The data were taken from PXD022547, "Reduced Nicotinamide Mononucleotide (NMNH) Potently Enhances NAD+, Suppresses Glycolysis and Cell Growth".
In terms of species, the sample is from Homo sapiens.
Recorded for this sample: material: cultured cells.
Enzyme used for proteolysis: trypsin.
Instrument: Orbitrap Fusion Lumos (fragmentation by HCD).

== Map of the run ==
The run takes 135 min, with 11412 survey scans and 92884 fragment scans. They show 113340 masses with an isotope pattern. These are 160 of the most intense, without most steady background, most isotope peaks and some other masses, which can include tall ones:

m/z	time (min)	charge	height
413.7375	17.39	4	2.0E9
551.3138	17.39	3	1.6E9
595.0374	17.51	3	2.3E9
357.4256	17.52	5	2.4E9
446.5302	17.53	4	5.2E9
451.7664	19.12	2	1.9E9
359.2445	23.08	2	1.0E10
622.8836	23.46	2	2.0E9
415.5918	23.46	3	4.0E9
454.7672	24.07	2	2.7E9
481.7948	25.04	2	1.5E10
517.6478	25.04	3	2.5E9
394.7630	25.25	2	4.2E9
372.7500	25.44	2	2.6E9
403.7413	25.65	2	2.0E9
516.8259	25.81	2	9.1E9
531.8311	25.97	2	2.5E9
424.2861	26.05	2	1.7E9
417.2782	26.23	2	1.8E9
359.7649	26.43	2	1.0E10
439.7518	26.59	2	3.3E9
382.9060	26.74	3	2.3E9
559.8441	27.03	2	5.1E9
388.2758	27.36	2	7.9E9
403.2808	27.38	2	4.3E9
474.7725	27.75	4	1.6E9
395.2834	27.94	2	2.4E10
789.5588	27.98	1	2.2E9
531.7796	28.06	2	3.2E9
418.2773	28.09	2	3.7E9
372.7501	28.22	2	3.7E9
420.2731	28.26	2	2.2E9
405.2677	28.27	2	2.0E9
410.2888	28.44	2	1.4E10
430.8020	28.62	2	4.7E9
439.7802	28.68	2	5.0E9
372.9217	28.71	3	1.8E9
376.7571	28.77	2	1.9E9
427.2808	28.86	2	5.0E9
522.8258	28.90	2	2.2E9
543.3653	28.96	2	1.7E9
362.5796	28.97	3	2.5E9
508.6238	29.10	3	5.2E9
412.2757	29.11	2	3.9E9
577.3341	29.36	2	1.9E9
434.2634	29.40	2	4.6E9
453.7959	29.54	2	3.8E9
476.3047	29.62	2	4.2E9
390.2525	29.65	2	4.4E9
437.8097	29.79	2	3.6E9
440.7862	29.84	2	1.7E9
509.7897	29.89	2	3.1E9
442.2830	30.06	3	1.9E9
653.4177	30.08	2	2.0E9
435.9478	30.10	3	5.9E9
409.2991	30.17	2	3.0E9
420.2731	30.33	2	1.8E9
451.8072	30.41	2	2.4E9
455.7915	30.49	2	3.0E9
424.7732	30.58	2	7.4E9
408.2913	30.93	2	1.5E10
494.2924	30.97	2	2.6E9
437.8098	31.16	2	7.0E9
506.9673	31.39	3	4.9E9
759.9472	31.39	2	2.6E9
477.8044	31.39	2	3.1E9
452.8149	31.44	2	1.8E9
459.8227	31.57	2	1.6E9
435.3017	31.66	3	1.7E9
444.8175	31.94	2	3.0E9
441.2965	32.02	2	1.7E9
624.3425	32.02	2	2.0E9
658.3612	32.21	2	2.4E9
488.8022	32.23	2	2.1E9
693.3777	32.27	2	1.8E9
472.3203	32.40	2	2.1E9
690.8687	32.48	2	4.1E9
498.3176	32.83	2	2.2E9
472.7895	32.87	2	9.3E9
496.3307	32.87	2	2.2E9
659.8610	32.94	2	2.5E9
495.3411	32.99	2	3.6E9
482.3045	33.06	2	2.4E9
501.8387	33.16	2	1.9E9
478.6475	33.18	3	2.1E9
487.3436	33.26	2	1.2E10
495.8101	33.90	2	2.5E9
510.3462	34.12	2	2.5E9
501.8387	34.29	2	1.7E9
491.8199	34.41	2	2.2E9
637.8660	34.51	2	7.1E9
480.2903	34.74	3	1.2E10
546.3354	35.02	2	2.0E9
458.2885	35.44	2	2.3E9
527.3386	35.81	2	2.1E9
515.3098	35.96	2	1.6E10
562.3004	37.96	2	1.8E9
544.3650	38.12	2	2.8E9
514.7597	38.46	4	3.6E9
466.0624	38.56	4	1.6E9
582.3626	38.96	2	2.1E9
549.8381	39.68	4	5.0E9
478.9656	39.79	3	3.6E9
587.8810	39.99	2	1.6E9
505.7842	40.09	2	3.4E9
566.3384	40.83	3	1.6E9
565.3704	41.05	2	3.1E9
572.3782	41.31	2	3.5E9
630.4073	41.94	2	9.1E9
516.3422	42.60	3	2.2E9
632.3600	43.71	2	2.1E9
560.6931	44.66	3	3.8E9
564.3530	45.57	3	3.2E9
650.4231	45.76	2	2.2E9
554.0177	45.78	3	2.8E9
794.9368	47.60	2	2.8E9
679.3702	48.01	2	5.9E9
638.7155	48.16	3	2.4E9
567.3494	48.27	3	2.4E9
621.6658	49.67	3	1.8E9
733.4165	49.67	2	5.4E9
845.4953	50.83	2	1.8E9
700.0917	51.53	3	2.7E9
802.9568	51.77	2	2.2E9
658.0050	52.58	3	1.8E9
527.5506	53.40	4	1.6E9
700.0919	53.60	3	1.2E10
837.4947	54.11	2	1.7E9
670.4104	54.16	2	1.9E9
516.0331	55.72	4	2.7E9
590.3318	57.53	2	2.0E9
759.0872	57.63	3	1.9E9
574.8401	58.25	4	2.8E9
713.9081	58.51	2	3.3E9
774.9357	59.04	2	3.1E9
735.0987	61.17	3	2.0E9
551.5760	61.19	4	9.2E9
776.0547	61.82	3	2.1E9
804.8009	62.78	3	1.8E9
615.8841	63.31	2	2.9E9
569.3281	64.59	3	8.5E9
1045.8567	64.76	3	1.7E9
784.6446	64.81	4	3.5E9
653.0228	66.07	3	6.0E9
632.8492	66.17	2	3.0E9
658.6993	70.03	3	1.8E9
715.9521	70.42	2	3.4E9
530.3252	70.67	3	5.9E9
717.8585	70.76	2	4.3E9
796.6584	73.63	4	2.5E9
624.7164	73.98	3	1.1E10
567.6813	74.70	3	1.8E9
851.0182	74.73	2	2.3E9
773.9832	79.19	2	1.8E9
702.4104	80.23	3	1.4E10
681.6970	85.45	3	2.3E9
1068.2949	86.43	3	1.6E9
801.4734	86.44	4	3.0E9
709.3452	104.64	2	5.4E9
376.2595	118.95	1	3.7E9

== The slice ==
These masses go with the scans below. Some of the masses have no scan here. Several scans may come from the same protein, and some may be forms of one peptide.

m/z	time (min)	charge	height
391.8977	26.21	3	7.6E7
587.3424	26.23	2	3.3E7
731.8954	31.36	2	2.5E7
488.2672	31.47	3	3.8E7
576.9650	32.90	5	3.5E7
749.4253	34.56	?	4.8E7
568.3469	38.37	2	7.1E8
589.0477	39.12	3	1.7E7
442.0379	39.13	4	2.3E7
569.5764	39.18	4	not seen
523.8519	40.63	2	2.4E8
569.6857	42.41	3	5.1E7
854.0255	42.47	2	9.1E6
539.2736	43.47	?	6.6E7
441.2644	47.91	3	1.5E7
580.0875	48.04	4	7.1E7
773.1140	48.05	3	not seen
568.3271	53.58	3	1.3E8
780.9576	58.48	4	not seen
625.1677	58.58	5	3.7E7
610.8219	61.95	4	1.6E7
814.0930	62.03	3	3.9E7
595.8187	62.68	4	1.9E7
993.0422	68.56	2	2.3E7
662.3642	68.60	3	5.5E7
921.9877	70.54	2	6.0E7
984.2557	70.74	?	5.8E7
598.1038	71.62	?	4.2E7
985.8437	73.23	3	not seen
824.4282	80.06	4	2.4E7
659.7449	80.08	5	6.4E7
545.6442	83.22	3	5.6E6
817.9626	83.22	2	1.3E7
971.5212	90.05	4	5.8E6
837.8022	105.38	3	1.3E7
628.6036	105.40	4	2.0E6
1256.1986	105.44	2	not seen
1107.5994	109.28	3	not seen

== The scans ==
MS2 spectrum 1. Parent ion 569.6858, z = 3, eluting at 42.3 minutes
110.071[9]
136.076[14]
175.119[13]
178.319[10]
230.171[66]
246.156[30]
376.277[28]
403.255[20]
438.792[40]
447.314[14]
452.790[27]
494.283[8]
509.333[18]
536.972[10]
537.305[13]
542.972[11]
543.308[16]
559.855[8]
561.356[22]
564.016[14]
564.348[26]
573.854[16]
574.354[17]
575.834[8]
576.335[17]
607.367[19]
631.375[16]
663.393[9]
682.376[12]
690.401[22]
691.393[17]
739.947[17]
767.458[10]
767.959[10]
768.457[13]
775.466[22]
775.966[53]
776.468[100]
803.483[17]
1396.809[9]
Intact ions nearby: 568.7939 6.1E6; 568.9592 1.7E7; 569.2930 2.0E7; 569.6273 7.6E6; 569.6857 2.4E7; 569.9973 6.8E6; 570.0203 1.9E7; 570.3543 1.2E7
Candidate peptides:
1. (tmt)-MK(tmt)SVIENAK(tmt) [almost certain, 99%]
Protein: MICOS complex subunit MIC60 (IMMT, Q16891)
Fragment annotation: {"230.171": "intact tag", "376.277": "y1", "403.255": "b3^2+", "447.314": "y2", "452.790": "b4^2+", "509.333": "b5^2+", "561.356": "y3", "564.016": "prec-NH3^3+", "564.348": "prec-NH3^3+ isotope", "573.854": "b6^2+", "574.354": "b6^2+ isotope", "690.401": "y4", "803.483": "y5"}

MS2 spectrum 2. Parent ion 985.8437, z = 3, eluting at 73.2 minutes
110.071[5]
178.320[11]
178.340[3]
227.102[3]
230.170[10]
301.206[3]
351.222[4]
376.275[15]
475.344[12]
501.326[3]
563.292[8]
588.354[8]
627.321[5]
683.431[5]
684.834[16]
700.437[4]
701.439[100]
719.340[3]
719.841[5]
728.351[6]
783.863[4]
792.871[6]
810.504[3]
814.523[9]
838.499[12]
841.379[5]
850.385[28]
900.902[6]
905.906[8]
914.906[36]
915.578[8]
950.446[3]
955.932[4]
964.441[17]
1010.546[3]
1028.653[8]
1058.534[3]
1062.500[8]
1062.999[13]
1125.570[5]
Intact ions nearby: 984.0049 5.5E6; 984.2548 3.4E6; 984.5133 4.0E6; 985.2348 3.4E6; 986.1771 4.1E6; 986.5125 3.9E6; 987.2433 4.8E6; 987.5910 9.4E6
Candidate peptides:
1. (tmt)-ALSSLHGDDQDSEDEVLTIPEVK(tmt) [almost certain, 99%]
Protein: Cation-independent mannose-6-phosphate receptor (IGF2R, P11717)
Fragment annotation: {"110.071": "imm H", "227.102": "int. PE", "230.170": "intact tag", "301.206": "b1", "351.222": "y4^2+", "376.275": "y1", "475.344": "y2", "501.326": "b3", "563.292": "b9^2+", "588.354": "b4", "627.321": "b10^2+", "683.431": "b5-H2O", "684.834": "b11^2+", "701.439": "b5", "719.340": "b12-H2O^2+", "719.841": "b12-NH3^2+", "728.351": "b12^2+", "783.863": "b13-H2O^2+", "792.871": "b13^2+", "810.504": "a6", "814.523": "y5", "838.499": "b6", "841.379": "b14-H2O^2+", "850.385": "b14^2+", "905.906": "b15-H2O^2+", "914.906": "b15^2+", "915.578": "y6", "955.932": "b16-NH3^2+", "964.441": "b16^2+", "1010.546": "b8", "1028.653": "y7", "1062.500": "b18-H2O^2+", "1062.999": "b18-NH3^2+", "1125.570": "b9"}

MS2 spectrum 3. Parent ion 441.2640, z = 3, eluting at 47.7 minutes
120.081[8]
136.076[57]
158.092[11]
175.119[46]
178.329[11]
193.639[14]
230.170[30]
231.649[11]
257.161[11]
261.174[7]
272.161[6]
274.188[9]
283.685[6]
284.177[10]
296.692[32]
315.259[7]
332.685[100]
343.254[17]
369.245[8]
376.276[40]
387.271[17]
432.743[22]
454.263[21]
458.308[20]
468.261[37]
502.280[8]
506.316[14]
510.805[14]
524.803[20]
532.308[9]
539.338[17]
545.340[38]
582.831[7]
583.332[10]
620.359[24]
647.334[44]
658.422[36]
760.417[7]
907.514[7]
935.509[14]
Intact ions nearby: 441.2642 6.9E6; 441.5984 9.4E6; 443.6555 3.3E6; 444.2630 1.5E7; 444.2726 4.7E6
Candidate peptides:
1. (tmt)-RYDLSALVR [almost certain, 99%]
Protein: Cation-independent mannose-6-phosphate receptor (IGF2R, P11717)
Fragment annotation: {"136.076": "imm Y", "158.092": "y1-NH3", "175.119": "y1", "193.639": "b1^2+", "230.170": "intact tag", "257.161": "y2-NH3", "272.161": "int. LSA", "274.188": "y2", "332.685": "b3^2+", "387.271": "y3", "432.743": "b5^2+", "458.308": "y4", "468.261": "b6^2+", "524.803": "b7^2+", "532.308": "b2-NH3", "545.340": "y5", "647.334": "b3-NH3", "658.422": "y6", "760.417": "b4-NH3", "907.514": "a6", "935.509": "b6"}

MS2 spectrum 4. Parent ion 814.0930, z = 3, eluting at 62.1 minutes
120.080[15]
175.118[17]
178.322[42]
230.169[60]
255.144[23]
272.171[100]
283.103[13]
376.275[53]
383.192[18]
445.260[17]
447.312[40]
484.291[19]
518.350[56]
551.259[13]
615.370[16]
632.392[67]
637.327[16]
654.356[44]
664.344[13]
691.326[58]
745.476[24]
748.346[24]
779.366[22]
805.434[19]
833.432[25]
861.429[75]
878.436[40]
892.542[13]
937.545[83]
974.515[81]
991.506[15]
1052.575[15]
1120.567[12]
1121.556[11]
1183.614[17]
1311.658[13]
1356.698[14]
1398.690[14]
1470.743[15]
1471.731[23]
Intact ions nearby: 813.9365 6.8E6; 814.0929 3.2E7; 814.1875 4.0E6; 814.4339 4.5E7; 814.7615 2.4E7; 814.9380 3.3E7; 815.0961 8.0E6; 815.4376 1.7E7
Candidate peptides:
1. LGEHNIDVLEGNEQFINAAK(tmt) [almost certain, 99%]
Protein: Trypsin (P00761, Sus scrofa), a common contaminant
Fragment annotation: {"120.080": "imm F", "230.169": "intact tag", "376.275": "y1", "447.312": "y2", "518.350": "y3", "551.259": "b5", "615.370": "y4-NH3", "632.392": "y4", "664.344": "b6", "745.476": "y5", "779.366": "b7", "878.436": "b8", "892.542": "y6", "1120.567": "b10"}

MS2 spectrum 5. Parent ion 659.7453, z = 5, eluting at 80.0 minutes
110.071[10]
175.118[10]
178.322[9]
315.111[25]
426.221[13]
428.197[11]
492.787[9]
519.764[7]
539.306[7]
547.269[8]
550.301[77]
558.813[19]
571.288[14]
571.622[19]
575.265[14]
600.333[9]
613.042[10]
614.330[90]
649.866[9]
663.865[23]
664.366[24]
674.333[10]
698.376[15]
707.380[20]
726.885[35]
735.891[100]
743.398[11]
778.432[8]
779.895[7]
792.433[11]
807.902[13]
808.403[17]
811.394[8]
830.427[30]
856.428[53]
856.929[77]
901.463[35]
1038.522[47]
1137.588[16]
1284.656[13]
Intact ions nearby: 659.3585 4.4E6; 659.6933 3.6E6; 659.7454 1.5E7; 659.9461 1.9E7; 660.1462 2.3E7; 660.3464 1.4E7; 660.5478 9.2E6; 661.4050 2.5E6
Candidate peptides:
1. (tmt)-GLRDEALDQVSGIPGC(cam)IFVHASGFIGGHR [almost certain, 99%]
Protein: MYG1 exonuclease (MYG1, Q9HB07)
Fragment annotation: {"110.071": "imm H", "175.118": "y1", "315.111": "int. PGC(cam)", "426.221": "y4", "428.197": "int. IPGC(cam)", "492.787": "b7^2+", "519.764": "y10^2+", "539.306": "y5", "550.301": "b8^2+", "571.288": "y16^3+", "571.622": "y16^3+ isotope", "575.265": "int. PGC(cam)IF", "614.330": "b9^2+", "663.865": "b10^2+", "664.366": "b10^2+ isotope", "674.333": "int. PGC(cam)IFV", "698.376": "b11-H2O^2+", "707.380": "b11^2+", "726.885": "b12-H2O^2+", "735.891": "b12^2+", "743.398": "y7", "792.433": "b13^2+", "807.902": "y15^2+", "808.403": "y15^2+ isotope", "830.427": "y8", "856.428": "y16^2+", "856.929": "y16^2+ isotope", "901.463": "y9", "1038.522": "y10", "1137.588": "y11", "1284.656": "y12"}

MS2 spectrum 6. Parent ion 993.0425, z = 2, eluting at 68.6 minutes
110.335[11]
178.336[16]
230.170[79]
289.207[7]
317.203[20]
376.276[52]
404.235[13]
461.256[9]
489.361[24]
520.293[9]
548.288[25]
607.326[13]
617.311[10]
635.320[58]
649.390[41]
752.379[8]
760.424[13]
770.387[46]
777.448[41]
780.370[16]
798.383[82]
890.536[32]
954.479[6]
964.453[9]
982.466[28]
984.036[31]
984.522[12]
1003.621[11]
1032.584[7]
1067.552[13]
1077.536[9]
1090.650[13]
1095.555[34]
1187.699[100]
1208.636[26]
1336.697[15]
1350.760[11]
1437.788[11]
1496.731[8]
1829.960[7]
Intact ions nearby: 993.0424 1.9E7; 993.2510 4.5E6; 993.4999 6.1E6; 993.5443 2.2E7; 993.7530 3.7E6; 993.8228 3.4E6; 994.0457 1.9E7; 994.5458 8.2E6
Candidate peptides:
1. (tmt)-SSGSSYPSLLQC(cam)LK(tmt) [almost certain, 99%]
Protein: Trypsin (P00761, Sus scrofa), a common contaminant
Fragment annotation: {"230.170": "intact tag", "289.207": "a1", "317.203": "b1", "376.276": "y1", "404.235": "b2", "461.256": "b3", "489.361": "y2", "520.293": "a4", "548.288": "b4", "607.326": "a5", "617.311": "b5-H2O", "635.320": "b5", "649.390": "y3", "760.424": "y4-NH3", "770.387": "a6", "777.448": "y4", "780.370": "b6-H2O", "798.383": "b6", "890.536": "y5", "954.479": "a8", "964.453": "b8-H2O", "982.466": "b8", "984.036": "prec-H2O^2+", "984.522": "prec-NH3^2+", "1003.621": "y6", "1067.552": "a9", "1077.536": "b9-H2O", "1090.650": "y7", "1095.555": "b9", "1187.699": "y8", "1208.636": "b10", "1336.697": "b11", "1350.760": "y9", "1437.788": "y10", "1496.731": "b12"}

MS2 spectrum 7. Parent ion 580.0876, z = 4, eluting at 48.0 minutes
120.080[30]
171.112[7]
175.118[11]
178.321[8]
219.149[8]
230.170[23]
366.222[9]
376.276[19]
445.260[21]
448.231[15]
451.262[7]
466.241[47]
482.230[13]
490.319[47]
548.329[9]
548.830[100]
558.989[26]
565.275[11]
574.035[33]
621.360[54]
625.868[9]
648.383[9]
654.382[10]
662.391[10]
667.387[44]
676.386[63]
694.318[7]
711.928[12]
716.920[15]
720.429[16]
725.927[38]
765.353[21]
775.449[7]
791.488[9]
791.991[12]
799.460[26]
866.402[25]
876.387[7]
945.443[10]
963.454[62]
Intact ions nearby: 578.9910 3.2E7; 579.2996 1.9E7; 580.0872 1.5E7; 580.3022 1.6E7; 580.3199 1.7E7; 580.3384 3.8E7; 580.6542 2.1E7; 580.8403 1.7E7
Candidate peptides:
1. (tmt)-HVGK(tmt)TDPGTVFVMNK(tmt) [almost certain, 99%]
Protein: Large ribosomal subunit protein mL39 (MRPL39, Q9NYK5)
Fragment annotation: {"120.080": "imm F", "230.170": "intact tag", "366.222": "b6^3+", "376.276": "y1", "451.262": "b9^3+", "490.319": "y2", "548.830": "b6^2+", "621.360": "y3", "625.868": "b8^2+", "667.387": "b9-H2O^2+", "676.386": "b9^2+", "716.920": "b10-H2O^2+", "720.429": "y4", "725.927": "b10^2+", "799.460": "b11^2+"}

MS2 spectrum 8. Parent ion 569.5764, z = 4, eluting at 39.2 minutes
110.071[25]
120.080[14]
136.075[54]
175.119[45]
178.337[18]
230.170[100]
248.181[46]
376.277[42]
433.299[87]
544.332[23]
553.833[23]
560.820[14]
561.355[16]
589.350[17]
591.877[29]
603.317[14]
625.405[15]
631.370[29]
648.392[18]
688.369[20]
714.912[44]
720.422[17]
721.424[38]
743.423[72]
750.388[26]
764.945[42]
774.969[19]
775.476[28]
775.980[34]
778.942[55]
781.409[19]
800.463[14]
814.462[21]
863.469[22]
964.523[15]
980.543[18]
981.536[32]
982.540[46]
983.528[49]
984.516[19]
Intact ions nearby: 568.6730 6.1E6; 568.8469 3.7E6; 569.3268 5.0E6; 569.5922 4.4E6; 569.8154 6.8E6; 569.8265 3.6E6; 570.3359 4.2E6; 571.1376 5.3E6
Candidate peptides:
1. RIILEAEK(tmt)MDGAASQGK(tmt) [almost certain, 99%]
Protein: GTP-binding protein Rheb (RHEB, Q15382)
Fragment annotation: {"230.170": "intact tag", "376.277": "y1", "433.299": "y2", "544.332": "y3-NH3", "561.355": "y3", "591.877": "b8^2+", "625.405": "b5", "631.370": "y4-NH3", "648.392": "y4", "714.912": "b10^2+", "743.423": "b11^2+", "778.942": "b12^2+", "814.462": "b13^2+"}

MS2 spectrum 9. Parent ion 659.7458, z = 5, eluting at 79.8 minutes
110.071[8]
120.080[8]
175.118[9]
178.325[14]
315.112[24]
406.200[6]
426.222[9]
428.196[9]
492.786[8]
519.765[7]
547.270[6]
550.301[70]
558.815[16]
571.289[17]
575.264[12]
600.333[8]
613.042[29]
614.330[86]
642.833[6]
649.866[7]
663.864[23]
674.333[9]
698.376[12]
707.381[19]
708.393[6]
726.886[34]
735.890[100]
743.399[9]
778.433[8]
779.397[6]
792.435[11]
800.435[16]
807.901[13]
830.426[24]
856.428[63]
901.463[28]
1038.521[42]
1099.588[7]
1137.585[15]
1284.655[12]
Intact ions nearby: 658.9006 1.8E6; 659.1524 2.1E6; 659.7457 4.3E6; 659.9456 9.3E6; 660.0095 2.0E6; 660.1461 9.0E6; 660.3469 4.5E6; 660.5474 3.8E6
Same precursor as scan 5 and at about the same time. Recurring here: scan 5's y9, y10, y10^2+, y11, y12, y15^2+, y16^2+ and y16^3+.
Candidate peptides:
1. (tmt)-GLRDEALDQVSGIPGC(cam)IFVHASGFIGGHR [almost certain, 99%]
Protein: MYG1 exonuclease (MYG1, Q9HB07)
Fragment annotation: {"110.071": "imm H", "120.080": "imm F", "175.118": "y1", "315.112": "int. PGC(cam)", "426.222": "y4", "428.196": "int. IPGC(cam)", "492.786": "b7^2+", "519.765": "y10^2+", "550.301": "b8^2+", "571.289": "y16^3+", "575.264": "int. PGC(cam)IF", "614.330": "b9^2+", "642.833": "y12^2+", "663.864": "b10^2+", "674.333": "int. PGC(cam)IFV", "698.376": "b11-H2O^2+", "707.381": "b11^2+", "726.886": "b12-H2O^2+", "735.890": "b12^2+", "743.399": "y7", "779.397": "y14^2+", "792.435": "b13^2+", "807.901": "y15^2+", "830.426": "y8", "856.428": "y16^2+", "901.463": "y9", "1038.521": "y10", "1099.588": "b8", "1137.585": "y11", "1284.655": "y12"}

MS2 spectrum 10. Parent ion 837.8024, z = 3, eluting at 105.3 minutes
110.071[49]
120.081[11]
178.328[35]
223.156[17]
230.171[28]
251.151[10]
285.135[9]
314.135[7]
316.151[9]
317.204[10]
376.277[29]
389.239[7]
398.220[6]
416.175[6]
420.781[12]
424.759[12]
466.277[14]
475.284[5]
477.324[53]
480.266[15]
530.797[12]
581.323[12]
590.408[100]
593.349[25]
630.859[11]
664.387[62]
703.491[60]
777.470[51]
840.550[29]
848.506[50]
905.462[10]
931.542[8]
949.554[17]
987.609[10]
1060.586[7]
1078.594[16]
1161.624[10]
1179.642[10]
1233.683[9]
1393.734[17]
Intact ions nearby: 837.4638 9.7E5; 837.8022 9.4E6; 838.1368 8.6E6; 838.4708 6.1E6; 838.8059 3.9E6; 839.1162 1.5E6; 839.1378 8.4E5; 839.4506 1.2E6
Candidate peptides:
1. (tmt)-SYLALATETVDMFHILTK(tmt) [almost certain, 99%]
Protein: Ubiquitin conjugation factor E4 B (UBE4B, O95155)
Fragment annotation: {"110.071": "imm H", "120.081": "imm F", "223.156": "int. HI-CO", "230.171": "intact tag", "251.151": "int. HI", "285.135": "int. FH", "316.151": "int. TVD", "317.204": "b1", "376.277": "y1", "398.220": "int. FHI", "416.175": "int. MFH", "420.781": "y5^2+", "477.324": "y2", "480.266": "b2", "590.408": "y3", "593.349": "b3", "664.387": "b4", "703.491": "y4", "777.470": "b5", "840.550": "y5", "848.506": "b6", "931.542": "b7-H2O", "949.554": "b7", "987.609": "y6", "1060.586": "b8-H2O", "1078.594": "b8", "1161.624": "b9-H2O", "1179.642": "b9", "1233.683": "y8", "1393.734": "b11"}

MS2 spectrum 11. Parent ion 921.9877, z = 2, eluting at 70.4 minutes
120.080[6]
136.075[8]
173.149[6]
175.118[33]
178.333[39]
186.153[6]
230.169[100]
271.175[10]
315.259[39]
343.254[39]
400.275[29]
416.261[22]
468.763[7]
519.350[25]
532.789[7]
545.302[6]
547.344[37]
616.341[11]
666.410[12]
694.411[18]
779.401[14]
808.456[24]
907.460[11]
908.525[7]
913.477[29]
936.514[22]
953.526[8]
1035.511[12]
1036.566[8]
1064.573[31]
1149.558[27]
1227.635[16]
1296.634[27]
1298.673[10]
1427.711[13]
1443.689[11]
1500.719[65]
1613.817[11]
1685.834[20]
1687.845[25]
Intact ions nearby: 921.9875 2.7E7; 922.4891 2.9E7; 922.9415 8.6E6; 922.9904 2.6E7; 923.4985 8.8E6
Candidate peptides:
1. (tmt)-IGFFNQQYAEQLR [almost certain, 99%]
Protein: ATP-binding cassette sub-family F member 1 (ABCF1, Q8NE71)
Fragment annotation: {"120.080": "imm F", "136.075": "imm Y", "175.118": "y1", "230.169": "intact tag", "271.175": "y2-NH3", "315.259": "a1", "343.254": "b1", "400.275": "b2", "416.261": "y3", "519.350": "a3", "545.302": "y4", "547.344": "b3", "616.341": "y5", "694.411": "b4", "779.401": "y6", "808.456": "b5", "907.460": "y7", "913.477": "prec-NH3^2+", "936.514": "b6", "1035.511": "y8", "1064.573": "b7", "1149.558": "y9", "1227.635": "b8", "1296.634": "y10", "1298.673": "b9", "1427.711": "b10", "1443.689": "y11", "1500.719": "y12"}

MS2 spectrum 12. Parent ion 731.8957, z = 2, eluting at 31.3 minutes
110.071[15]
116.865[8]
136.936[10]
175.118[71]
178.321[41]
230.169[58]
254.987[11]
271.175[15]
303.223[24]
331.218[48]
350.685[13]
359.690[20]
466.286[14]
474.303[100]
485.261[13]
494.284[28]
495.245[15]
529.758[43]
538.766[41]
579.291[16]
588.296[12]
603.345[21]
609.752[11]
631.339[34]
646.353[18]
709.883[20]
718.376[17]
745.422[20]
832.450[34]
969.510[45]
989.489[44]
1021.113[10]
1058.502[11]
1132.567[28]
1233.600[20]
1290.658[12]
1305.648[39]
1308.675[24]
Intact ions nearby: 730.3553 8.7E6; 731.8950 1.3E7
Candidate peptides:
1. (tmt)-TYHSVGDSVLR [almost certain, 99%]
Protein: Cation-independent mannose-6-phosphate receptor (IGF2R, P11717)
Fragment annotation: {"110.071": "imm H", "175.118": "y1", "230.169": "intact tag", "271.175": "y2-NH3", "303.223": "a1", "331.218": "b1", "466.286": "a2", "474.303": "y4", "485.261": "y9^2+", "494.284": "b2", "495.245": "b7^2+", "529.758": "b8-H2O^2+", "538.766": "b8^2+", "579.291": "b9-H2O^2+", "588.296": "b9^2+", "603.345": "a3", "631.339": "b3", "646.353": "y6", "718.376": "b4", "745.422": "y7", "832.450": "y8", "969.510": "y9", "989.489": "b7", "1058.502": "b8-H2O", "1132.567": "y10"}

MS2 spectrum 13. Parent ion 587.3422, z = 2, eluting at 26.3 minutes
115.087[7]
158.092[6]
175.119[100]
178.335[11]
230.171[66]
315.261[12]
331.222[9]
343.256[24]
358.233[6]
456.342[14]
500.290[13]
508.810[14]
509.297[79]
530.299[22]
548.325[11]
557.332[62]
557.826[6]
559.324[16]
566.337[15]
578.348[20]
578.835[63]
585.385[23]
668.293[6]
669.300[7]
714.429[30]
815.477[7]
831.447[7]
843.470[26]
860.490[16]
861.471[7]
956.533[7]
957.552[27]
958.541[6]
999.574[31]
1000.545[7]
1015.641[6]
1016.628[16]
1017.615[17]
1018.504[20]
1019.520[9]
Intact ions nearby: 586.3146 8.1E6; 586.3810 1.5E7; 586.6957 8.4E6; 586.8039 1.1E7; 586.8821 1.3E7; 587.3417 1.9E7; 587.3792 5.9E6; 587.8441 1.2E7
Candidate peptides:
1. (tmt)-LLEEERR [almost certain, 98%]
Protein: ATP-binding cassette sub-family F member 1 (ABCF1, Q8NE71) (or a close relative)
Fragment annotation: {"158.092": "y1-NH3", "175.119": "y1", "230.171": "intact tag", "315.261": "a1", "331.222": "y2", "343.256": "b1", "456.342": "b2", "500.290": "b6^2+", "578.835": "prec-NH3^2+", "585.385": "b3", "714.429": "b4", "815.477": "a5", "843.470": "b5", "999.574": "b6"}

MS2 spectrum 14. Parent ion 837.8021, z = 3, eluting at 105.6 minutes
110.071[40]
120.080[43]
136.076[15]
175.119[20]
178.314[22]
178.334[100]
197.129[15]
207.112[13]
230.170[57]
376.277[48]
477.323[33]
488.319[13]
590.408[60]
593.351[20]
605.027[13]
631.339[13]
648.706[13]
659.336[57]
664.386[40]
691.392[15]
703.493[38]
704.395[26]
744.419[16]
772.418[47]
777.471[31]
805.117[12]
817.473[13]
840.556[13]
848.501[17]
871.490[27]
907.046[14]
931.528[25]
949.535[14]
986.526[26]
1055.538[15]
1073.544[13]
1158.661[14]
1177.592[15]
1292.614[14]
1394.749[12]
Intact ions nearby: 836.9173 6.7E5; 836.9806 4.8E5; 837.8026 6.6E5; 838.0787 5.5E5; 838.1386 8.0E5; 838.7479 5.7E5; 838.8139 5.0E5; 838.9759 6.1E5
The same precursor as scan 10 and at about the same time. The peaks in common include that scan's b4, b5, b6, y1, y2, y3, y4 and y5.
Candidate peptides:
1. (tmt)-SYLALATETVDMFHILTK(tmt) [almost certain, 99%]
Protein: Ubiquitin conjugation factor E4 B (UBE4B, O95155)
Fragment annotation: {"110.071": "imm H", "120.080": "imm F", "136.076": "imm Y", "230.170": "intact tag", "376.277": "y1", "477.323": "y2", "590.408": "y3", "593.351": "b3", "664.386": "b4", "703.493": "y4", "777.471": "b5", "840.556": "y5", "848.501": "b6"}

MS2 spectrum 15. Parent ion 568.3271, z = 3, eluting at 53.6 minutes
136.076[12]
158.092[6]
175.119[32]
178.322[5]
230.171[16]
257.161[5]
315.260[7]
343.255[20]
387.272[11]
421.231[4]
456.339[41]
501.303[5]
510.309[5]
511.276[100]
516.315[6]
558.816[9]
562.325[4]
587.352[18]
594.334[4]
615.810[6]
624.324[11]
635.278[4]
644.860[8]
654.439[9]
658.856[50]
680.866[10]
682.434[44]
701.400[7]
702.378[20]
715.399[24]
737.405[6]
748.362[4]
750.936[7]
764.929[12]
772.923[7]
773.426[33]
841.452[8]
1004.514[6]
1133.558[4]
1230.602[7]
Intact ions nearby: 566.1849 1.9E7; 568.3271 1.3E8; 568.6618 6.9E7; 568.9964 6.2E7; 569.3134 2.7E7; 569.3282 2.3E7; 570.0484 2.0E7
Candidate peptides:
1. (tmt)-LLPEYRDAEIVR [almost certain, 99%]
Protein: MYG1 exonuclease (MYG1, Q9HB07)
Fragment annotation: {"136.076": "imm Y", "158.092": "y1-NH3", "175.119": "y1", "230.171": "intact tag", "257.161": "y2-NH3", "315.260": "a1", "343.255": "b1", "387.272": "y3", "421.231": "y7-NH3^2+", "456.339": "b2", "501.303": "b6^2+", "511.276": "y8^2+", "516.315": "y4", "558.816": "b7^2+", "562.325": "prec-H2O^3+", "587.352": "y5", "594.334": "b8^2+", "615.810": "y10-NH3^2+", "624.324": "y10^2+", "654.439": "a4", "658.856": "b9^2+", "680.866": "y11^2+", "682.434": "b4", "702.378": "y6", "715.399": "b10^2+", "764.929": "b11^2+", "841.452": "y7-NH3", "1004.514": "y8-NH3", "1133.558": "y9-NH3", "1230.602": "y10-NH3"}

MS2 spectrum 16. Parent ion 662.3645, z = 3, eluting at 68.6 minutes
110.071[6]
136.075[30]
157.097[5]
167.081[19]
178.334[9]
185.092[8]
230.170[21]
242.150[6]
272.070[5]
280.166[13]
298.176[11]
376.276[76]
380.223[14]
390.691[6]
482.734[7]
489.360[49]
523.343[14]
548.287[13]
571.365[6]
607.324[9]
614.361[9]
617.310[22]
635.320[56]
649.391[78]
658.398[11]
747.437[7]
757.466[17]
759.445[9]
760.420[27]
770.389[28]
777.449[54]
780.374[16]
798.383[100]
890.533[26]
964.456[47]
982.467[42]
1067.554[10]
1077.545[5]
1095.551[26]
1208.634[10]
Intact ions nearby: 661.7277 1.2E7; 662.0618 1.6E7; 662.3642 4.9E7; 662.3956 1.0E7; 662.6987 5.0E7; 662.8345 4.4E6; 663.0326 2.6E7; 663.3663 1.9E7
The same neutral mass as scan 6, at another charge and at about the same time. Shared peaks include scan 6's b8, b9, b10, y1, y2, y3, y4 and y5.
Candidate peptides:
1. (tmt)-SSGSSYPSLLQC(cam)LK(tmt) [almost certain, 99%]
Protein: Trypsin (P00761, Sus scrofa), a common contaminant
Fragment annotation: {"136.075": "imm Y", "157.097": "int. PS-CO", "167.081": "int. PS-H2O", "185.092": "int. PS", "230.170": "intact tag", "242.150": "int. LQ", "280.166": "int. PSL-H2O", "298.176": "int. PSL", "376.276": "y1", "489.360": "y2", "548.287": "b4", "607.324": "a5", "617.310": "b5-H2O", "635.320": "b5", "649.391": "y3", "760.420": "y4-NH3", "770.389": "a6", "777.449": "y4", "780.374": "b6-H2O", "798.383": "b6", "890.533": "y5", "964.456": "b8-H2O", "982.467": "b8", "1067.554": "a9", "1077.545": "b9-H2O", "1095.551": "b9", "1208.634": "b10"}
Likely also present: (tmt)-LLDSVPPTAISHFK(tmt) (3+, m/z 661.73): y2 523.343, b3 571.365, b4 658.398, y4 747.437, b5 757.466

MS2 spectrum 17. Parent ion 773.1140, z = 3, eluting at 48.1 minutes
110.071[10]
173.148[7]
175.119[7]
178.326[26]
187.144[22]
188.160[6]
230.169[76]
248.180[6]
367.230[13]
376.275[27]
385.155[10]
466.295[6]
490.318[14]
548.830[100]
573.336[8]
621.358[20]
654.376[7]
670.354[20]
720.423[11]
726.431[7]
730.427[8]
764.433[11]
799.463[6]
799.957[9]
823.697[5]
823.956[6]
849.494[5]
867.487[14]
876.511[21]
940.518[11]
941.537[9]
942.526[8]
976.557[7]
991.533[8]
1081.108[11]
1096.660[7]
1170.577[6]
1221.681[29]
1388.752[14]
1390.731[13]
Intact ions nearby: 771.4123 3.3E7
Same neutral mass as scan 7, at another charge and at about the same time. Recurring here: scan 7's b6^2+, b11^2+, y1, y2, y3 and y4.
Candidate peptides:
1. (tmt)-HVGK(tmt)TDPGTVFVMNK(tmt) [almost certain, 99%]
Protein: Large ribosomal subunit protein mL39 (MRPL39, Q9NYK5)
Fragment annotation: {"110.071": "imm H", "230.169": "intact tag", "367.230": "b1", "376.275": "y1", "466.295": "b2", "490.318": "y2", "548.830": "b6^2+", "621.358": "y3", "720.423": "y4", "799.463": "b11^2+", "867.487": "y5", "1096.660": "b6", "1221.681": "y9"}

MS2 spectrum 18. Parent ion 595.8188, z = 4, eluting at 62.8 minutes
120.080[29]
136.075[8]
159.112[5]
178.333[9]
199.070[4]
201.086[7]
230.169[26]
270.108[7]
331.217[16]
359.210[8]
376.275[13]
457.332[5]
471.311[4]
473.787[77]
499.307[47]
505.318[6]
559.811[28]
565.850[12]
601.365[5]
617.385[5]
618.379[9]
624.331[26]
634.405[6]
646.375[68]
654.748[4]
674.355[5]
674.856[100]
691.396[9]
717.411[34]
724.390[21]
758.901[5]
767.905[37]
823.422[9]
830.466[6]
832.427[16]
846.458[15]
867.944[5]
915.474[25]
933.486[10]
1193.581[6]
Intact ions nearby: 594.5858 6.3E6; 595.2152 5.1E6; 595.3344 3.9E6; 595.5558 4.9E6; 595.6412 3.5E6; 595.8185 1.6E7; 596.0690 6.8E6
Candidate peptides:
1. (tmt)-TPAFAESVTEGDVRWEK(tmt) [almost certain, 99%]
Protein: Dihydrolipoyllysine-residue succinyltransferase component of 2-oxoglutarate dehydrogenase complex, mitochondrial (DLST, P36957)
Fragment annotation: {"120.080": "imm F", "201.086": "int. AE", "230.169": "intact tag", "331.217": "b1", "376.275": "y1", "471.311": "a3", "473.787": "y5^2+", "499.307": "b3", "505.318": "y2", "559.811": "y7^2+", "618.379": "a4", "624.331": "y8^2+", "646.375": "b4", "674.856": "y9^2+", "691.396": "y3", "717.411": "b5", "724.390": "y10^2+", "758.901": "y11-H2O^2+", "767.905": "y11^2+", "823.422": "y12-H2O^2+", "830.466": "y4-NH3", "832.427": "y12^2+", "846.458": "b6", "867.944": "y13^2+", "915.474": "b7-H2O", "933.486": "b7"}

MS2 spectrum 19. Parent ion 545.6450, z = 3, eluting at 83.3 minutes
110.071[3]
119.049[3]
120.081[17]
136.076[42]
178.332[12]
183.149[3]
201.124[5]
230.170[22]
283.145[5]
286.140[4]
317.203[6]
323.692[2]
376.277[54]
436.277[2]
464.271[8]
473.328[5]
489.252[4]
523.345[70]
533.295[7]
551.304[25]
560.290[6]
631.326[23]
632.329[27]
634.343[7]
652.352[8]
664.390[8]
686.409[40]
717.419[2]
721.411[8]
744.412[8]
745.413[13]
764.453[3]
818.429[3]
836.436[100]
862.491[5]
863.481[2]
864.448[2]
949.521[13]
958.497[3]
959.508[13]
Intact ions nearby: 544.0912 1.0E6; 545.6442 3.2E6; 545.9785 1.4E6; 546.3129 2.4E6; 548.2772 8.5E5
Candidate peptides:
1. (tmt)-SFSLGDIYFK(tmt) [almost certain, 99%]
Protein: Cation-independent mannose-6-phosphate receptor (IGF2R, P11717)
Fragment annotation: {"120.081": "imm F", "136.076": "imm Y", "201.124": "int. SL", "230.170": "intact tag", "286.140": "int. LGD", "317.203": "b1", "376.277": "y1", "436.277": "a2", "464.271": "b2", "523.345": "y2", "533.295": "b3-H2O", "551.304": "b3", "664.390": "b4", "686.409": "y3", "721.411": "b5", "818.429": "b6-H2O", "836.436": "b6", "949.521": "b7"}

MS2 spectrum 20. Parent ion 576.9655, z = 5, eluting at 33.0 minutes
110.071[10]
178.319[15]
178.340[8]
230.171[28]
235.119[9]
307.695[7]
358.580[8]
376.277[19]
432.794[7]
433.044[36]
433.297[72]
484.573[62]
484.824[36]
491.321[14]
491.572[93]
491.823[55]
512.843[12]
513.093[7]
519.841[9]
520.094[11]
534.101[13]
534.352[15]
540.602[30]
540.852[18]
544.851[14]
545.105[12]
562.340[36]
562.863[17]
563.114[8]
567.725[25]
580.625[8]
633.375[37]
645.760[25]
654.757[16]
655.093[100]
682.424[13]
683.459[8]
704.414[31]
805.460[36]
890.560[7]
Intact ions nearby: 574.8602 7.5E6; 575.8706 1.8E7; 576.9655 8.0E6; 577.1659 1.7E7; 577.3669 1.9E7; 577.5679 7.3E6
Candidate peptides:
1. (tmt)-K(tmt)K(tmt)EVAGAK(tmt)PHITAAEGK(tmt) [almost certain, 99%]
Protein: MICOS complex subunit MIC60 (IMMT, Q16891)
Fragment annotation: {"110.071": "imm H", "230.171": "intact tag", "358.580": "b3^3+", "376.277": "y1", "433.297": "y2", "562.340": "y3", "633.375": "y4", "655.093": "b10^3+", "704.414": "y5", "805.460": "y6"}

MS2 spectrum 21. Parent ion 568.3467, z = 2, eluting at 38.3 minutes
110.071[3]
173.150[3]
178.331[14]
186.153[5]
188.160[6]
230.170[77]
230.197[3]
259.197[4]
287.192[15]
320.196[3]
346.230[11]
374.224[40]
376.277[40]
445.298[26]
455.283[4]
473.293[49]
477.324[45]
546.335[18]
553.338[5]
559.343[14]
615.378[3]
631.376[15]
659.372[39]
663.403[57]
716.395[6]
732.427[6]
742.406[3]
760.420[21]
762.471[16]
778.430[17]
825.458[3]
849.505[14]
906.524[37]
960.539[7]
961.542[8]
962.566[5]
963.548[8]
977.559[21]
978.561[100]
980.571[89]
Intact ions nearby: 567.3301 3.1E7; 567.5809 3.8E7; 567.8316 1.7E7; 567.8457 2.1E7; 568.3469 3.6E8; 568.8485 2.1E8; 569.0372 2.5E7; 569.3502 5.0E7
Candidate peptides: no confident match

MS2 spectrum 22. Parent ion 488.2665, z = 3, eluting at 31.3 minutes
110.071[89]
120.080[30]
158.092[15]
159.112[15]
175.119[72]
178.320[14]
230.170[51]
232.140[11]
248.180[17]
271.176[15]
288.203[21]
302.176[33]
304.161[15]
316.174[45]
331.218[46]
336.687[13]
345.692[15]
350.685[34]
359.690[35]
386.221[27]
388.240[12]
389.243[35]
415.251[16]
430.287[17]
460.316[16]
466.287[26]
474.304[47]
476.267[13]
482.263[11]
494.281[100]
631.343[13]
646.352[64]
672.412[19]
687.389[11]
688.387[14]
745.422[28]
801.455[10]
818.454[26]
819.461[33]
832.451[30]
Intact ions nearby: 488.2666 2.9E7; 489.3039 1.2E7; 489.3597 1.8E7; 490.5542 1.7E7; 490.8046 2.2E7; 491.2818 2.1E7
The same neutral mass as scan 12, in a different charge state and at about the same time. Shared peaks include that scan's b1, b2, b3, y1, y4, y6, y7 and y8.
Candidate peptides:
1. (tmt)-TYHSVGDSVLR [almost certain, 99%]
Protein: Cation-independent mannose-6-phosphate receptor (IGF2R, P11717)
Fragment annotation: {"110.071": "imm H", "158.092": "y1-NH3", "175.119": "y1", "230.170": "intact tag", "271.176": "y2-NH3", "288.203": "y2", "316.174": "b3^2+", "331.218": "b1", "350.685": "b4-H2O^2+", "359.690": "b4^2+", "466.287": "a2", "474.304": "y4", "476.267": "b2-H2O", "482.263": "prec-H2O^3+", "494.281": "b2", "631.343": "b3", "646.352": "y6", "745.422": "y7", "832.451": "y8"}

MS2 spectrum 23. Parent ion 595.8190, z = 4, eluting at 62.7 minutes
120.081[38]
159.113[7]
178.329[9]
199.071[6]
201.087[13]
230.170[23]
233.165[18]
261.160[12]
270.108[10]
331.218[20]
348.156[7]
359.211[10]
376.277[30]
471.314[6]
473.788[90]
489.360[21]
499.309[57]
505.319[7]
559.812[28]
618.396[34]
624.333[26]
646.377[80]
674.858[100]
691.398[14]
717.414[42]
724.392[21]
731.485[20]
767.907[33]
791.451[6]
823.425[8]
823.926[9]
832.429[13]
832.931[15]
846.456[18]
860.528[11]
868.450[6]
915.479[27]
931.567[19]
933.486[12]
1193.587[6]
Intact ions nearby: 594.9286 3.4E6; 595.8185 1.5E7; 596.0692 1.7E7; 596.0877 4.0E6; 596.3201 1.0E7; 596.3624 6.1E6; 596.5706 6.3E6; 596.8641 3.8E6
Same precursor as scan 18 and at about the same time. Shared peaks include scan 18's y3, y5^2+, y7^2+, y8^2+, y9^2+, y10^2+, y11^2+ and y12^2+.
Candidate peptides:
1. (tmt)-TPAFAESVTEGDVRWEK(tmt) [almost certain, 99%]
Protein: Dihydrolipoyllysine-residue succinyltransferase component of 2-oxoglutarate dehydrogenase complex, mitochondrial (DLST, P36957)
Fragment annotation: {"120.081": "imm F", "201.087": "int. AE", "230.170": "intact tag", "331.218": "b1", "348.156": "int. FAE", "376.277": "y1", "471.314": "a3", "473.788": "y5^2+", "499.309": "b3", "505.319": "y2", "559.812": "y7^2+", "624.333": "y8^2+", "646.377": "b4", "674.858": "y9^2+", "691.398": "y3", "717.414": "b5", "724.392": "y10^2+", "767.907": "y11^2+", "823.425": "y12-H2O^2+", "823.926": "y12-H2O^2+ isotope", "832.429": "y12^2+", "832.931": "y12^2+ isotope", "846.456": "b6", "915.479": "b7-H2O", "933.486": "b7"}

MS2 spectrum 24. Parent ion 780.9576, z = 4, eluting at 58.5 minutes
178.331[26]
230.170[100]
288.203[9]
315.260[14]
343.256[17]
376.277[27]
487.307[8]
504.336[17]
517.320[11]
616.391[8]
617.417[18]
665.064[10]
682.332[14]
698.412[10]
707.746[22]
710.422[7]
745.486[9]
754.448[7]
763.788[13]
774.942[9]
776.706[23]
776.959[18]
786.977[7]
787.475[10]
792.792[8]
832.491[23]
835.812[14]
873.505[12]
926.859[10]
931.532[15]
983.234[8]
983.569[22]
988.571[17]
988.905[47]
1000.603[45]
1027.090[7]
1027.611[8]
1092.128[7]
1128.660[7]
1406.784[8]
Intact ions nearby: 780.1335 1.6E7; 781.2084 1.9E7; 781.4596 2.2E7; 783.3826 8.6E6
Candidate peptides:
1. (tmt)-ISSVSEVMK(tmt)ESK(tmt)QPASQLQK(tmt) [almost certain, 99%]
Protein: MICOS complex subunit MIC60 (IMMT, Q16891)
Fragment annotation: {"230.170": "intact tag", "315.260": "a1", "343.256": "b1", "376.277": "y1", "487.307": "y2-NH3", "504.336": "y2", "517.320": "b3", "616.391": "b4", "617.417": "y3", "665.064": "b12^3+", "707.746": "b13^3+", "710.422": "b9^2+", "745.486": "y4", "763.788": "b15^3+", "774.942": "b10^2+", "776.706": "prec-NH3^4+", "776.959": "prec-NH3^4+ isotope", "786.977": "y10^2+", "787.475": "y10^2+ isotope", "792.792": "b16^3+", "835.812": "y16^3+", "926.859": "y19^3+", "931.532": "b7", "983.569": "y7-NH3", "988.571": "b12-NH3^2+", "1000.603": "y7", "1128.660": "y8"}

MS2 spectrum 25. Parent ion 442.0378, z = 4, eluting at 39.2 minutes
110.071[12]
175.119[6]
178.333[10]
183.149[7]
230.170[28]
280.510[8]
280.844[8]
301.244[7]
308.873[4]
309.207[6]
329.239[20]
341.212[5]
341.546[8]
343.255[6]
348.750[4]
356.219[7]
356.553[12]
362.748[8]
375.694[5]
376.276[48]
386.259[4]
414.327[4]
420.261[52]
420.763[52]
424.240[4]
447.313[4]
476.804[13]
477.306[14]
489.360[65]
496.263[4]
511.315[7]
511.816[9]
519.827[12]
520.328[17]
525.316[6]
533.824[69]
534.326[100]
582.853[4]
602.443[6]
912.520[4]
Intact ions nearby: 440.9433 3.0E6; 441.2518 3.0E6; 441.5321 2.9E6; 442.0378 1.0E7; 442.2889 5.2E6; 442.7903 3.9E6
Candidate peptides:
1. (tmt)-K(tmt)HDLNPLIK(tmt) [almost certain, 99%]
Protein: Cation-independent mannose-6-phosphate receptor (IGF2R, P11717)
Fragment annotation: {"110.071": "imm H", "230.170": "intact tag", "280.510": "b3^3+", "280.844": "b3^3+ isotope", "356.219": "b5^3+", "362.748": "b2^2+", "376.276": "y1", "420.261": "b3^2+", "420.763": "b3^2+ isotope", "476.804": "b4^2+", "477.306": "b4^2+ isotope", "489.360": "y2", "525.316": "b5-NH3^2+", "533.824": "b5^2+", "602.443": "y3"}

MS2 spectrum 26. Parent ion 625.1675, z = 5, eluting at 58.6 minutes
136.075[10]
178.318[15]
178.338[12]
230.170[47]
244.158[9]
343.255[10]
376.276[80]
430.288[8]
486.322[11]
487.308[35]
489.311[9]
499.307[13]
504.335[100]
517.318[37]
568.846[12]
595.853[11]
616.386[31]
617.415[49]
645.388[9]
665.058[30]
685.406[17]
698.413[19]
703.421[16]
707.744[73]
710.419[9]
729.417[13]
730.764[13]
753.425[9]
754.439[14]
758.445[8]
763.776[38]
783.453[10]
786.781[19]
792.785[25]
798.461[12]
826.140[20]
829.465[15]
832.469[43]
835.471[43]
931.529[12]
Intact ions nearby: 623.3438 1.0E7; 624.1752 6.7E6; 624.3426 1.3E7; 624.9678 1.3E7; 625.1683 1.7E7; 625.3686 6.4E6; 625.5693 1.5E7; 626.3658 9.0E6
Candidate peptides:
1. (tmt)-ISSVSEVMK(tmt)ESK(tmt)QPASQLQK(tmt) isolated at M+1 [almost certain, 99%]
Protein: MICOS complex subunit MIC60 (IMMT, Q16891)
Fragment annotation: {"230.170": "intact tag", "244.158": "y2-NH3^2+", "343.255": "b1", "376.276": "y1", "430.288": "b2", "486.322": "y2-H2O", "487.308": "y2-NH3", "499.307": "b3-H2O", "504.335": "y2", "517.318": "b3", "616.386": "b4", "617.415": "y3", "665.058": "b12^3+", "685.406": "b5-H2O", "703.421": "b5", "707.744": "b13^3+", "710.419": "b9^2+", "730.764": "y13^3+", "763.776": "b15^3+", "792.785": "b16^3+", "832.469": "b6", "835.471": "b17^3+", "931.529": "b7"}

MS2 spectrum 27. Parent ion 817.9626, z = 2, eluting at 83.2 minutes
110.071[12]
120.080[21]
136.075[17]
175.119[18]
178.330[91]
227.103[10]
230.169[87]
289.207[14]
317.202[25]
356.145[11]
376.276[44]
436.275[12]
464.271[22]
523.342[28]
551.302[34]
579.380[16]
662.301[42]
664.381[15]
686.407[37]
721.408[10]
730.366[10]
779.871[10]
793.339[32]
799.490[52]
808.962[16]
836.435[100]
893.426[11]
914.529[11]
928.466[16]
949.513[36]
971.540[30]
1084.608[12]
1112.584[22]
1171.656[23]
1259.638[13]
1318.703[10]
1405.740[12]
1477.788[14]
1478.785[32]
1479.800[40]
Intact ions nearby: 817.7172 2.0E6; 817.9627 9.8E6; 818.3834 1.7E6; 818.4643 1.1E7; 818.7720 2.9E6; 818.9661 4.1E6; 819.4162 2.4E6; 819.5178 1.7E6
The same neutral mass as scan 19, at another charge and at about the same time. Recurring here: scan 19's b3, b4, b5, b6, b7, y1, y2 and y3.
Candidate peptides:
1. (tmt)-SFSLGDIYFK(tmt) [almost certain, 99%]
Protein: Cation-independent mannose-6-phosphate receptor (IGF2R, P11717)
Fragment annotation: {"120.080": "imm F", "136.075": "imm Y", "230.169": "intact tag", "289.207": "a1", "317.202": "b1", "376.276": "y1", "436.275": "a2", "464.271": "b2", "523.342": "y2", "551.302": "b3", "664.381": "b4", "686.407": "y3", "721.408": "b5", "799.490": "y4", "808.962": "prec-H2O^2+", "836.435": "b6", "949.513": "b7", "971.540": "y6", "1112.584": "b8", "1171.656": "y8"}

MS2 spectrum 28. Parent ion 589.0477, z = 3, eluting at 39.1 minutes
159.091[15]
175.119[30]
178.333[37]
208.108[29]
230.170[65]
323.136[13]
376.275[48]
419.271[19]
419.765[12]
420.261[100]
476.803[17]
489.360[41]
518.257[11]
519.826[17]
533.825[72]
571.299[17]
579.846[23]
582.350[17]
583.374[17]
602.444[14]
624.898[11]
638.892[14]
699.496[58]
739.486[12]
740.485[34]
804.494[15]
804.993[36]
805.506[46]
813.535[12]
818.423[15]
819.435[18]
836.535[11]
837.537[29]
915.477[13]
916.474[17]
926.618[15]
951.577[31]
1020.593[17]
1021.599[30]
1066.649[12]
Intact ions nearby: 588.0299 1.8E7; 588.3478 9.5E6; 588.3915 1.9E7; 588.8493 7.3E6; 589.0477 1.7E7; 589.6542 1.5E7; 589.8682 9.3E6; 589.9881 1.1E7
Same neutral mass as scan 25, at another charge and at about the same time. The peaks in common include scan 25's b3^2+, b4^2+, b5^2+, y1, y2 and y3.
Candidate peptides:
1. (tmt)-K(tmt)HDLNPLIK(tmt) [almost certain, 99%]
Protein: Cation-independent mannose-6-phosphate receptor (IGF2R, P11717)
Fragment annotation: {"230.170": "intact tag", "376.275": "y1", "420.261": "b3^2+", "476.803": "b4^2+", "489.360": "y2", "533.825": "b5^2+", "582.350": "b6^2+", "583.374": "prec-NH3^3+", "602.444": "y3", "638.892": "b7^2+", "699.496": "y4", "813.535": "y5", "926.618": "y6", "1066.649": "b5"}

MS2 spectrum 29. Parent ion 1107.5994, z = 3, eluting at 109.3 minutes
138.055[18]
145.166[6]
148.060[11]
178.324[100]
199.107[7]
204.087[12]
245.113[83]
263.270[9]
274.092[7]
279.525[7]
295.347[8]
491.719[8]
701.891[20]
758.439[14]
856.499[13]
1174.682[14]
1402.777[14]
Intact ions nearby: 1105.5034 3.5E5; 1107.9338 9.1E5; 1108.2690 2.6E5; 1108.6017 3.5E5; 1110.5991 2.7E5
Candidate peptides:
1. MTLETK(tmt)QIVEILTAYASAVGIGTTQVQPE [about even, 60%]
Protein: MICOS complex subunit MIC60 (IMMT, Q16891), if the peptide is right
Fragment annotation: {"148.060": "y1", "245.113": "y2", "701.891": "b10^2+", "758.439": "b11^2+", "856.499": "b13-H2O^2+", "1174.682": "b8", "1402.777": "b10"}

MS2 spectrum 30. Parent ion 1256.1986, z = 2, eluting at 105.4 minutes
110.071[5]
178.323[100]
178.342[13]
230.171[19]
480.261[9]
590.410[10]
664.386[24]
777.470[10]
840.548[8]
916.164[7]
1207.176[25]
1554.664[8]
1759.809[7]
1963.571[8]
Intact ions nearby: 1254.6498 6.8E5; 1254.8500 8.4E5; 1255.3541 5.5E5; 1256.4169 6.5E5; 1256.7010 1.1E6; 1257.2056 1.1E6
The same neutral mass as scan 14, at another charge and at about the same time. Recurring here: that scan's b4, b5, y3 and y5.
Candidate peptides:
1. (tmt)-SYLALATETVDMFHILTK(tmt) [highly likely, 90%]
Protein: Ubiquitin conjugation factor E4 B (UBE4B, O95155)
Fragment annotation: {"110.071": "imm H", "230.171": "intact tag", "480.261": "b2", "590.410": "y3", "664.386": "b4", "777.470": "b5", "840.548": "y5"}

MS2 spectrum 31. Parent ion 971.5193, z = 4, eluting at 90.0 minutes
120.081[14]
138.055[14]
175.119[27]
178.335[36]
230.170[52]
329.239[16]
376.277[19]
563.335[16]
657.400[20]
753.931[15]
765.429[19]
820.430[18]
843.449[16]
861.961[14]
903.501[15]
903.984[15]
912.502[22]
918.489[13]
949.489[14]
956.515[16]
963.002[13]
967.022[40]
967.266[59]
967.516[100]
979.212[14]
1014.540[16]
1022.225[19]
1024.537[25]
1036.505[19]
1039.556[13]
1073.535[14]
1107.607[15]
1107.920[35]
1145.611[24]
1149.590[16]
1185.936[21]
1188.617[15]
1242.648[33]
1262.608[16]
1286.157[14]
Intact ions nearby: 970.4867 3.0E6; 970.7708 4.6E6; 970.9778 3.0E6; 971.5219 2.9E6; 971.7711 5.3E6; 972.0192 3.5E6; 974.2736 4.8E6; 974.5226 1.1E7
Candidate peptides:
1. (tmt)-VQEQELK(tmt)SEFEQNLSEK(tmt)LSEQELQFR [almost certain, 99%]
Protein: MICOS complex subunit MIC60 (IMMT, Q16891)
Fragment annotation: {"120.081": "imm F", "175.119": "y1", "230.170": "intact tag", "329.239": "b1", "563.335": "y4", "657.400": "b7^2+", "753.931": "y10^2+", "765.429": "b9^2+", "820.430": "y6", "843.449": "b5", "861.961": "y12^2+", "903.501": "b11^2+", "918.489": "y13^2+", "949.489": "y7", "956.515": "b6", "967.022": "prec-H2O^4+", "967.266": "prec-NH3^4+", "967.516": "b12^2+", "1024.537": "b13^2+", "1036.505": "y8", "1039.556": "y15^2+", "1107.607": "b22^3+", "1149.590": "y9"}

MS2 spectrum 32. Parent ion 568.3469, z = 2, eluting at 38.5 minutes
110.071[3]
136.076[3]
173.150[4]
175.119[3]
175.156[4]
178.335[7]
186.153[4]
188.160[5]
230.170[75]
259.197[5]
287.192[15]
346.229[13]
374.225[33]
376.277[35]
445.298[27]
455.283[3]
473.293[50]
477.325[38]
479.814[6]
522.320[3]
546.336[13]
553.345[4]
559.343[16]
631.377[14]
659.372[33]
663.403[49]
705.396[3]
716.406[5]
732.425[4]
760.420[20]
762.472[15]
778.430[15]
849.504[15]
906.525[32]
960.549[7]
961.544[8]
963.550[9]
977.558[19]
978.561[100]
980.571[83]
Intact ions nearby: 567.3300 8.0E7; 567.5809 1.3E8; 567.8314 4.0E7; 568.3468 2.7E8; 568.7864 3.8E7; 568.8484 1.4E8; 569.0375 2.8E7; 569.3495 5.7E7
Candidate peptides: no reliable match

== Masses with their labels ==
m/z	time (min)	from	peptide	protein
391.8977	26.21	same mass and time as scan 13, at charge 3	(tmt)-LLEEERR	ABCF1 (or a close relative)
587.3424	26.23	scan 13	(tmt)-LLEEERR	ABCF1 (or a close relative)
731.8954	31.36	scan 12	(tmt)-TYHSVGDSVLR	IGF2R
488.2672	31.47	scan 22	(tmt)-TYHSVGDSVLR	IGF2R
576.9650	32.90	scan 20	(tmt)-K(tmt)K(tmt)EVAGAK(tmt)PHITAAEGK(tmt)	IMMT
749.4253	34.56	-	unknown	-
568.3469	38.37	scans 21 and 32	unknown	-
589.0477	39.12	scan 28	(tmt)-K(tmt)HDLNPLIK(tmt)	IGF2R
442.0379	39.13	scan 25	(tmt)-K(tmt)HDLNPLIK(tmt)	IGF2R
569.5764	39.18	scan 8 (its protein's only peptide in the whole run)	RIILEAEK(tmt)MDGAASQGK(tmt)	RHEB (rests on one peptide)
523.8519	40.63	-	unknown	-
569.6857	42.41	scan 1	(tmt)-MK(tmt)SVIENAK(tmt)	IMMT
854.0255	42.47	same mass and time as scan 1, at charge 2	(tmt)-MK(tmt)SVIENAK(tmt)	IMMT
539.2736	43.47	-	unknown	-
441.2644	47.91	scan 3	(tmt)-RYDLSALVR	IGF2R
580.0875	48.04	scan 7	(tmt)-HVGK(tmt)TDPGTVFVMNK(tmt)	MRPL39
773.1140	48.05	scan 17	(tmt)-HVGK(tmt)TDPGTVFVMNK(tmt)	MRPL39
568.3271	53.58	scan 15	(tmt)-LLPEYRDAEIVR	MYG1
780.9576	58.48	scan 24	(tmt)-ISSVSEVMK(tmt)ESK(tmt)QPASQLQK(tmt)	IMMT
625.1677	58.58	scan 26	(tmt)-ISSVSEVMK(tmt)ESK(tmt)QPASQLQK(tmt) isolated at M+1	IMMT
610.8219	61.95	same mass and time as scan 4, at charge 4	LGEHNIDVLEGNEQFINAAK(tmt)	Trypsin (P00761) of Sus scrofa, a contaminant
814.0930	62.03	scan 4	LGEHNIDVLEGNEQFINAAK(tmt)	Trypsin (P00761) of Sus scrofa, a contaminant
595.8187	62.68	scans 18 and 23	(tmt)-TPAFAESVTEGDVRWEK(tmt)	DLST
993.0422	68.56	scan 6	(tmt)-SSGSSYPSLLQC(cam)LK(tmt)	Trypsin (P00761) of Sus scrofa, a contaminant
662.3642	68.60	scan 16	(tmt)-SSGSSYPSLLQC(cam)LK(tmt)	Trypsin (P00761) of Sus scrofa, a contaminant
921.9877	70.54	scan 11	(tmt)-IGFFNQQYAEQLR	ABCF1
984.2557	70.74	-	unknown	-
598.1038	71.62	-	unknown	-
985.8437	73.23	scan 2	(tmt)-ALSSLHGDDQDSEDEVLTIPEVK(tmt)	IGF2R
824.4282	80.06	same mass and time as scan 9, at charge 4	(tmt)-GLRDEALDQVSGIPGC(cam)IFVHASGFIGGHR	MYG1
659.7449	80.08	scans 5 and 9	(tmt)-GLRDEALDQVSGIPGC(cam)IFVHASGFIGGHR	MYG1
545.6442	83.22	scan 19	(tmt)-SFSLGDIYFK(tmt)	IGF2R
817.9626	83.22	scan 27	(tmt)-SFSLGDIYFK(tmt)	IGF2R
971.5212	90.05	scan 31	(tmt)-VQEQELK(tmt)SEFEQNLSEK(tmt)LSEQELQFR	IMMT
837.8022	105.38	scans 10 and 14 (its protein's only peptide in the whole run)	(tmt)-SYLALATETVDMFHILTK(tmt)	UBE4B (rests on one peptide)
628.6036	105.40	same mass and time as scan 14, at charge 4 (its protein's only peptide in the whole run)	(tmt)-SYLALATETVDMFHILTK(tmt)	UBE4B (rests on one peptide)
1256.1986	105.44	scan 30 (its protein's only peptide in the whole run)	(tmt)-SYLALATETVDMFHILTK(tmt)	UBE4B (rests on one peptide)
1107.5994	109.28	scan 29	MTLETK(tmt)QIVEILTAYASAVGIGTTQVQPE (uncertain)	IMMT, if the peptide is right

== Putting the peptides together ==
- Scans 1, 20, 24, 26 and 31: 4 peptides of MICOS complex subunit MIC60 (IMMT, Q16891). These scans cover residues 111-130, 305-330 and 500-525 of its 758 residues. Scan 29 may belong here too.
- Scans 2, 3, 12, 19, 22, 25, 27 and 28: 5 peptides of Cation-independent mannose-6-phosphate receptor (IGF2R, P11717). These scans cover residues 92-102, 183-191, 483-491, 2147-2156 and 2398-2420 of its 2491 residues.
- Scans 4, 6 and 16: 2 peptides of Trypsin (P00761, Sus scrofa), a common contaminant. These scans cover residues 58-77 and 134-147 of its 231 residues.
- Scans 5, 9 and 15: 2 peptides of MYG1 exonuclease (MYG1, Q9HB07). These scans cover residues 67-78 and 325-353 of its 376 residues.
- Scans 11 and 13: 2 peptides of ATP-binding cassette sub-family F member 1 (ABCF1, Q8NE71). These scans cover residues 390-396 and 690-702 of its 845 residues. 1 of the peptides could also come from a close relative.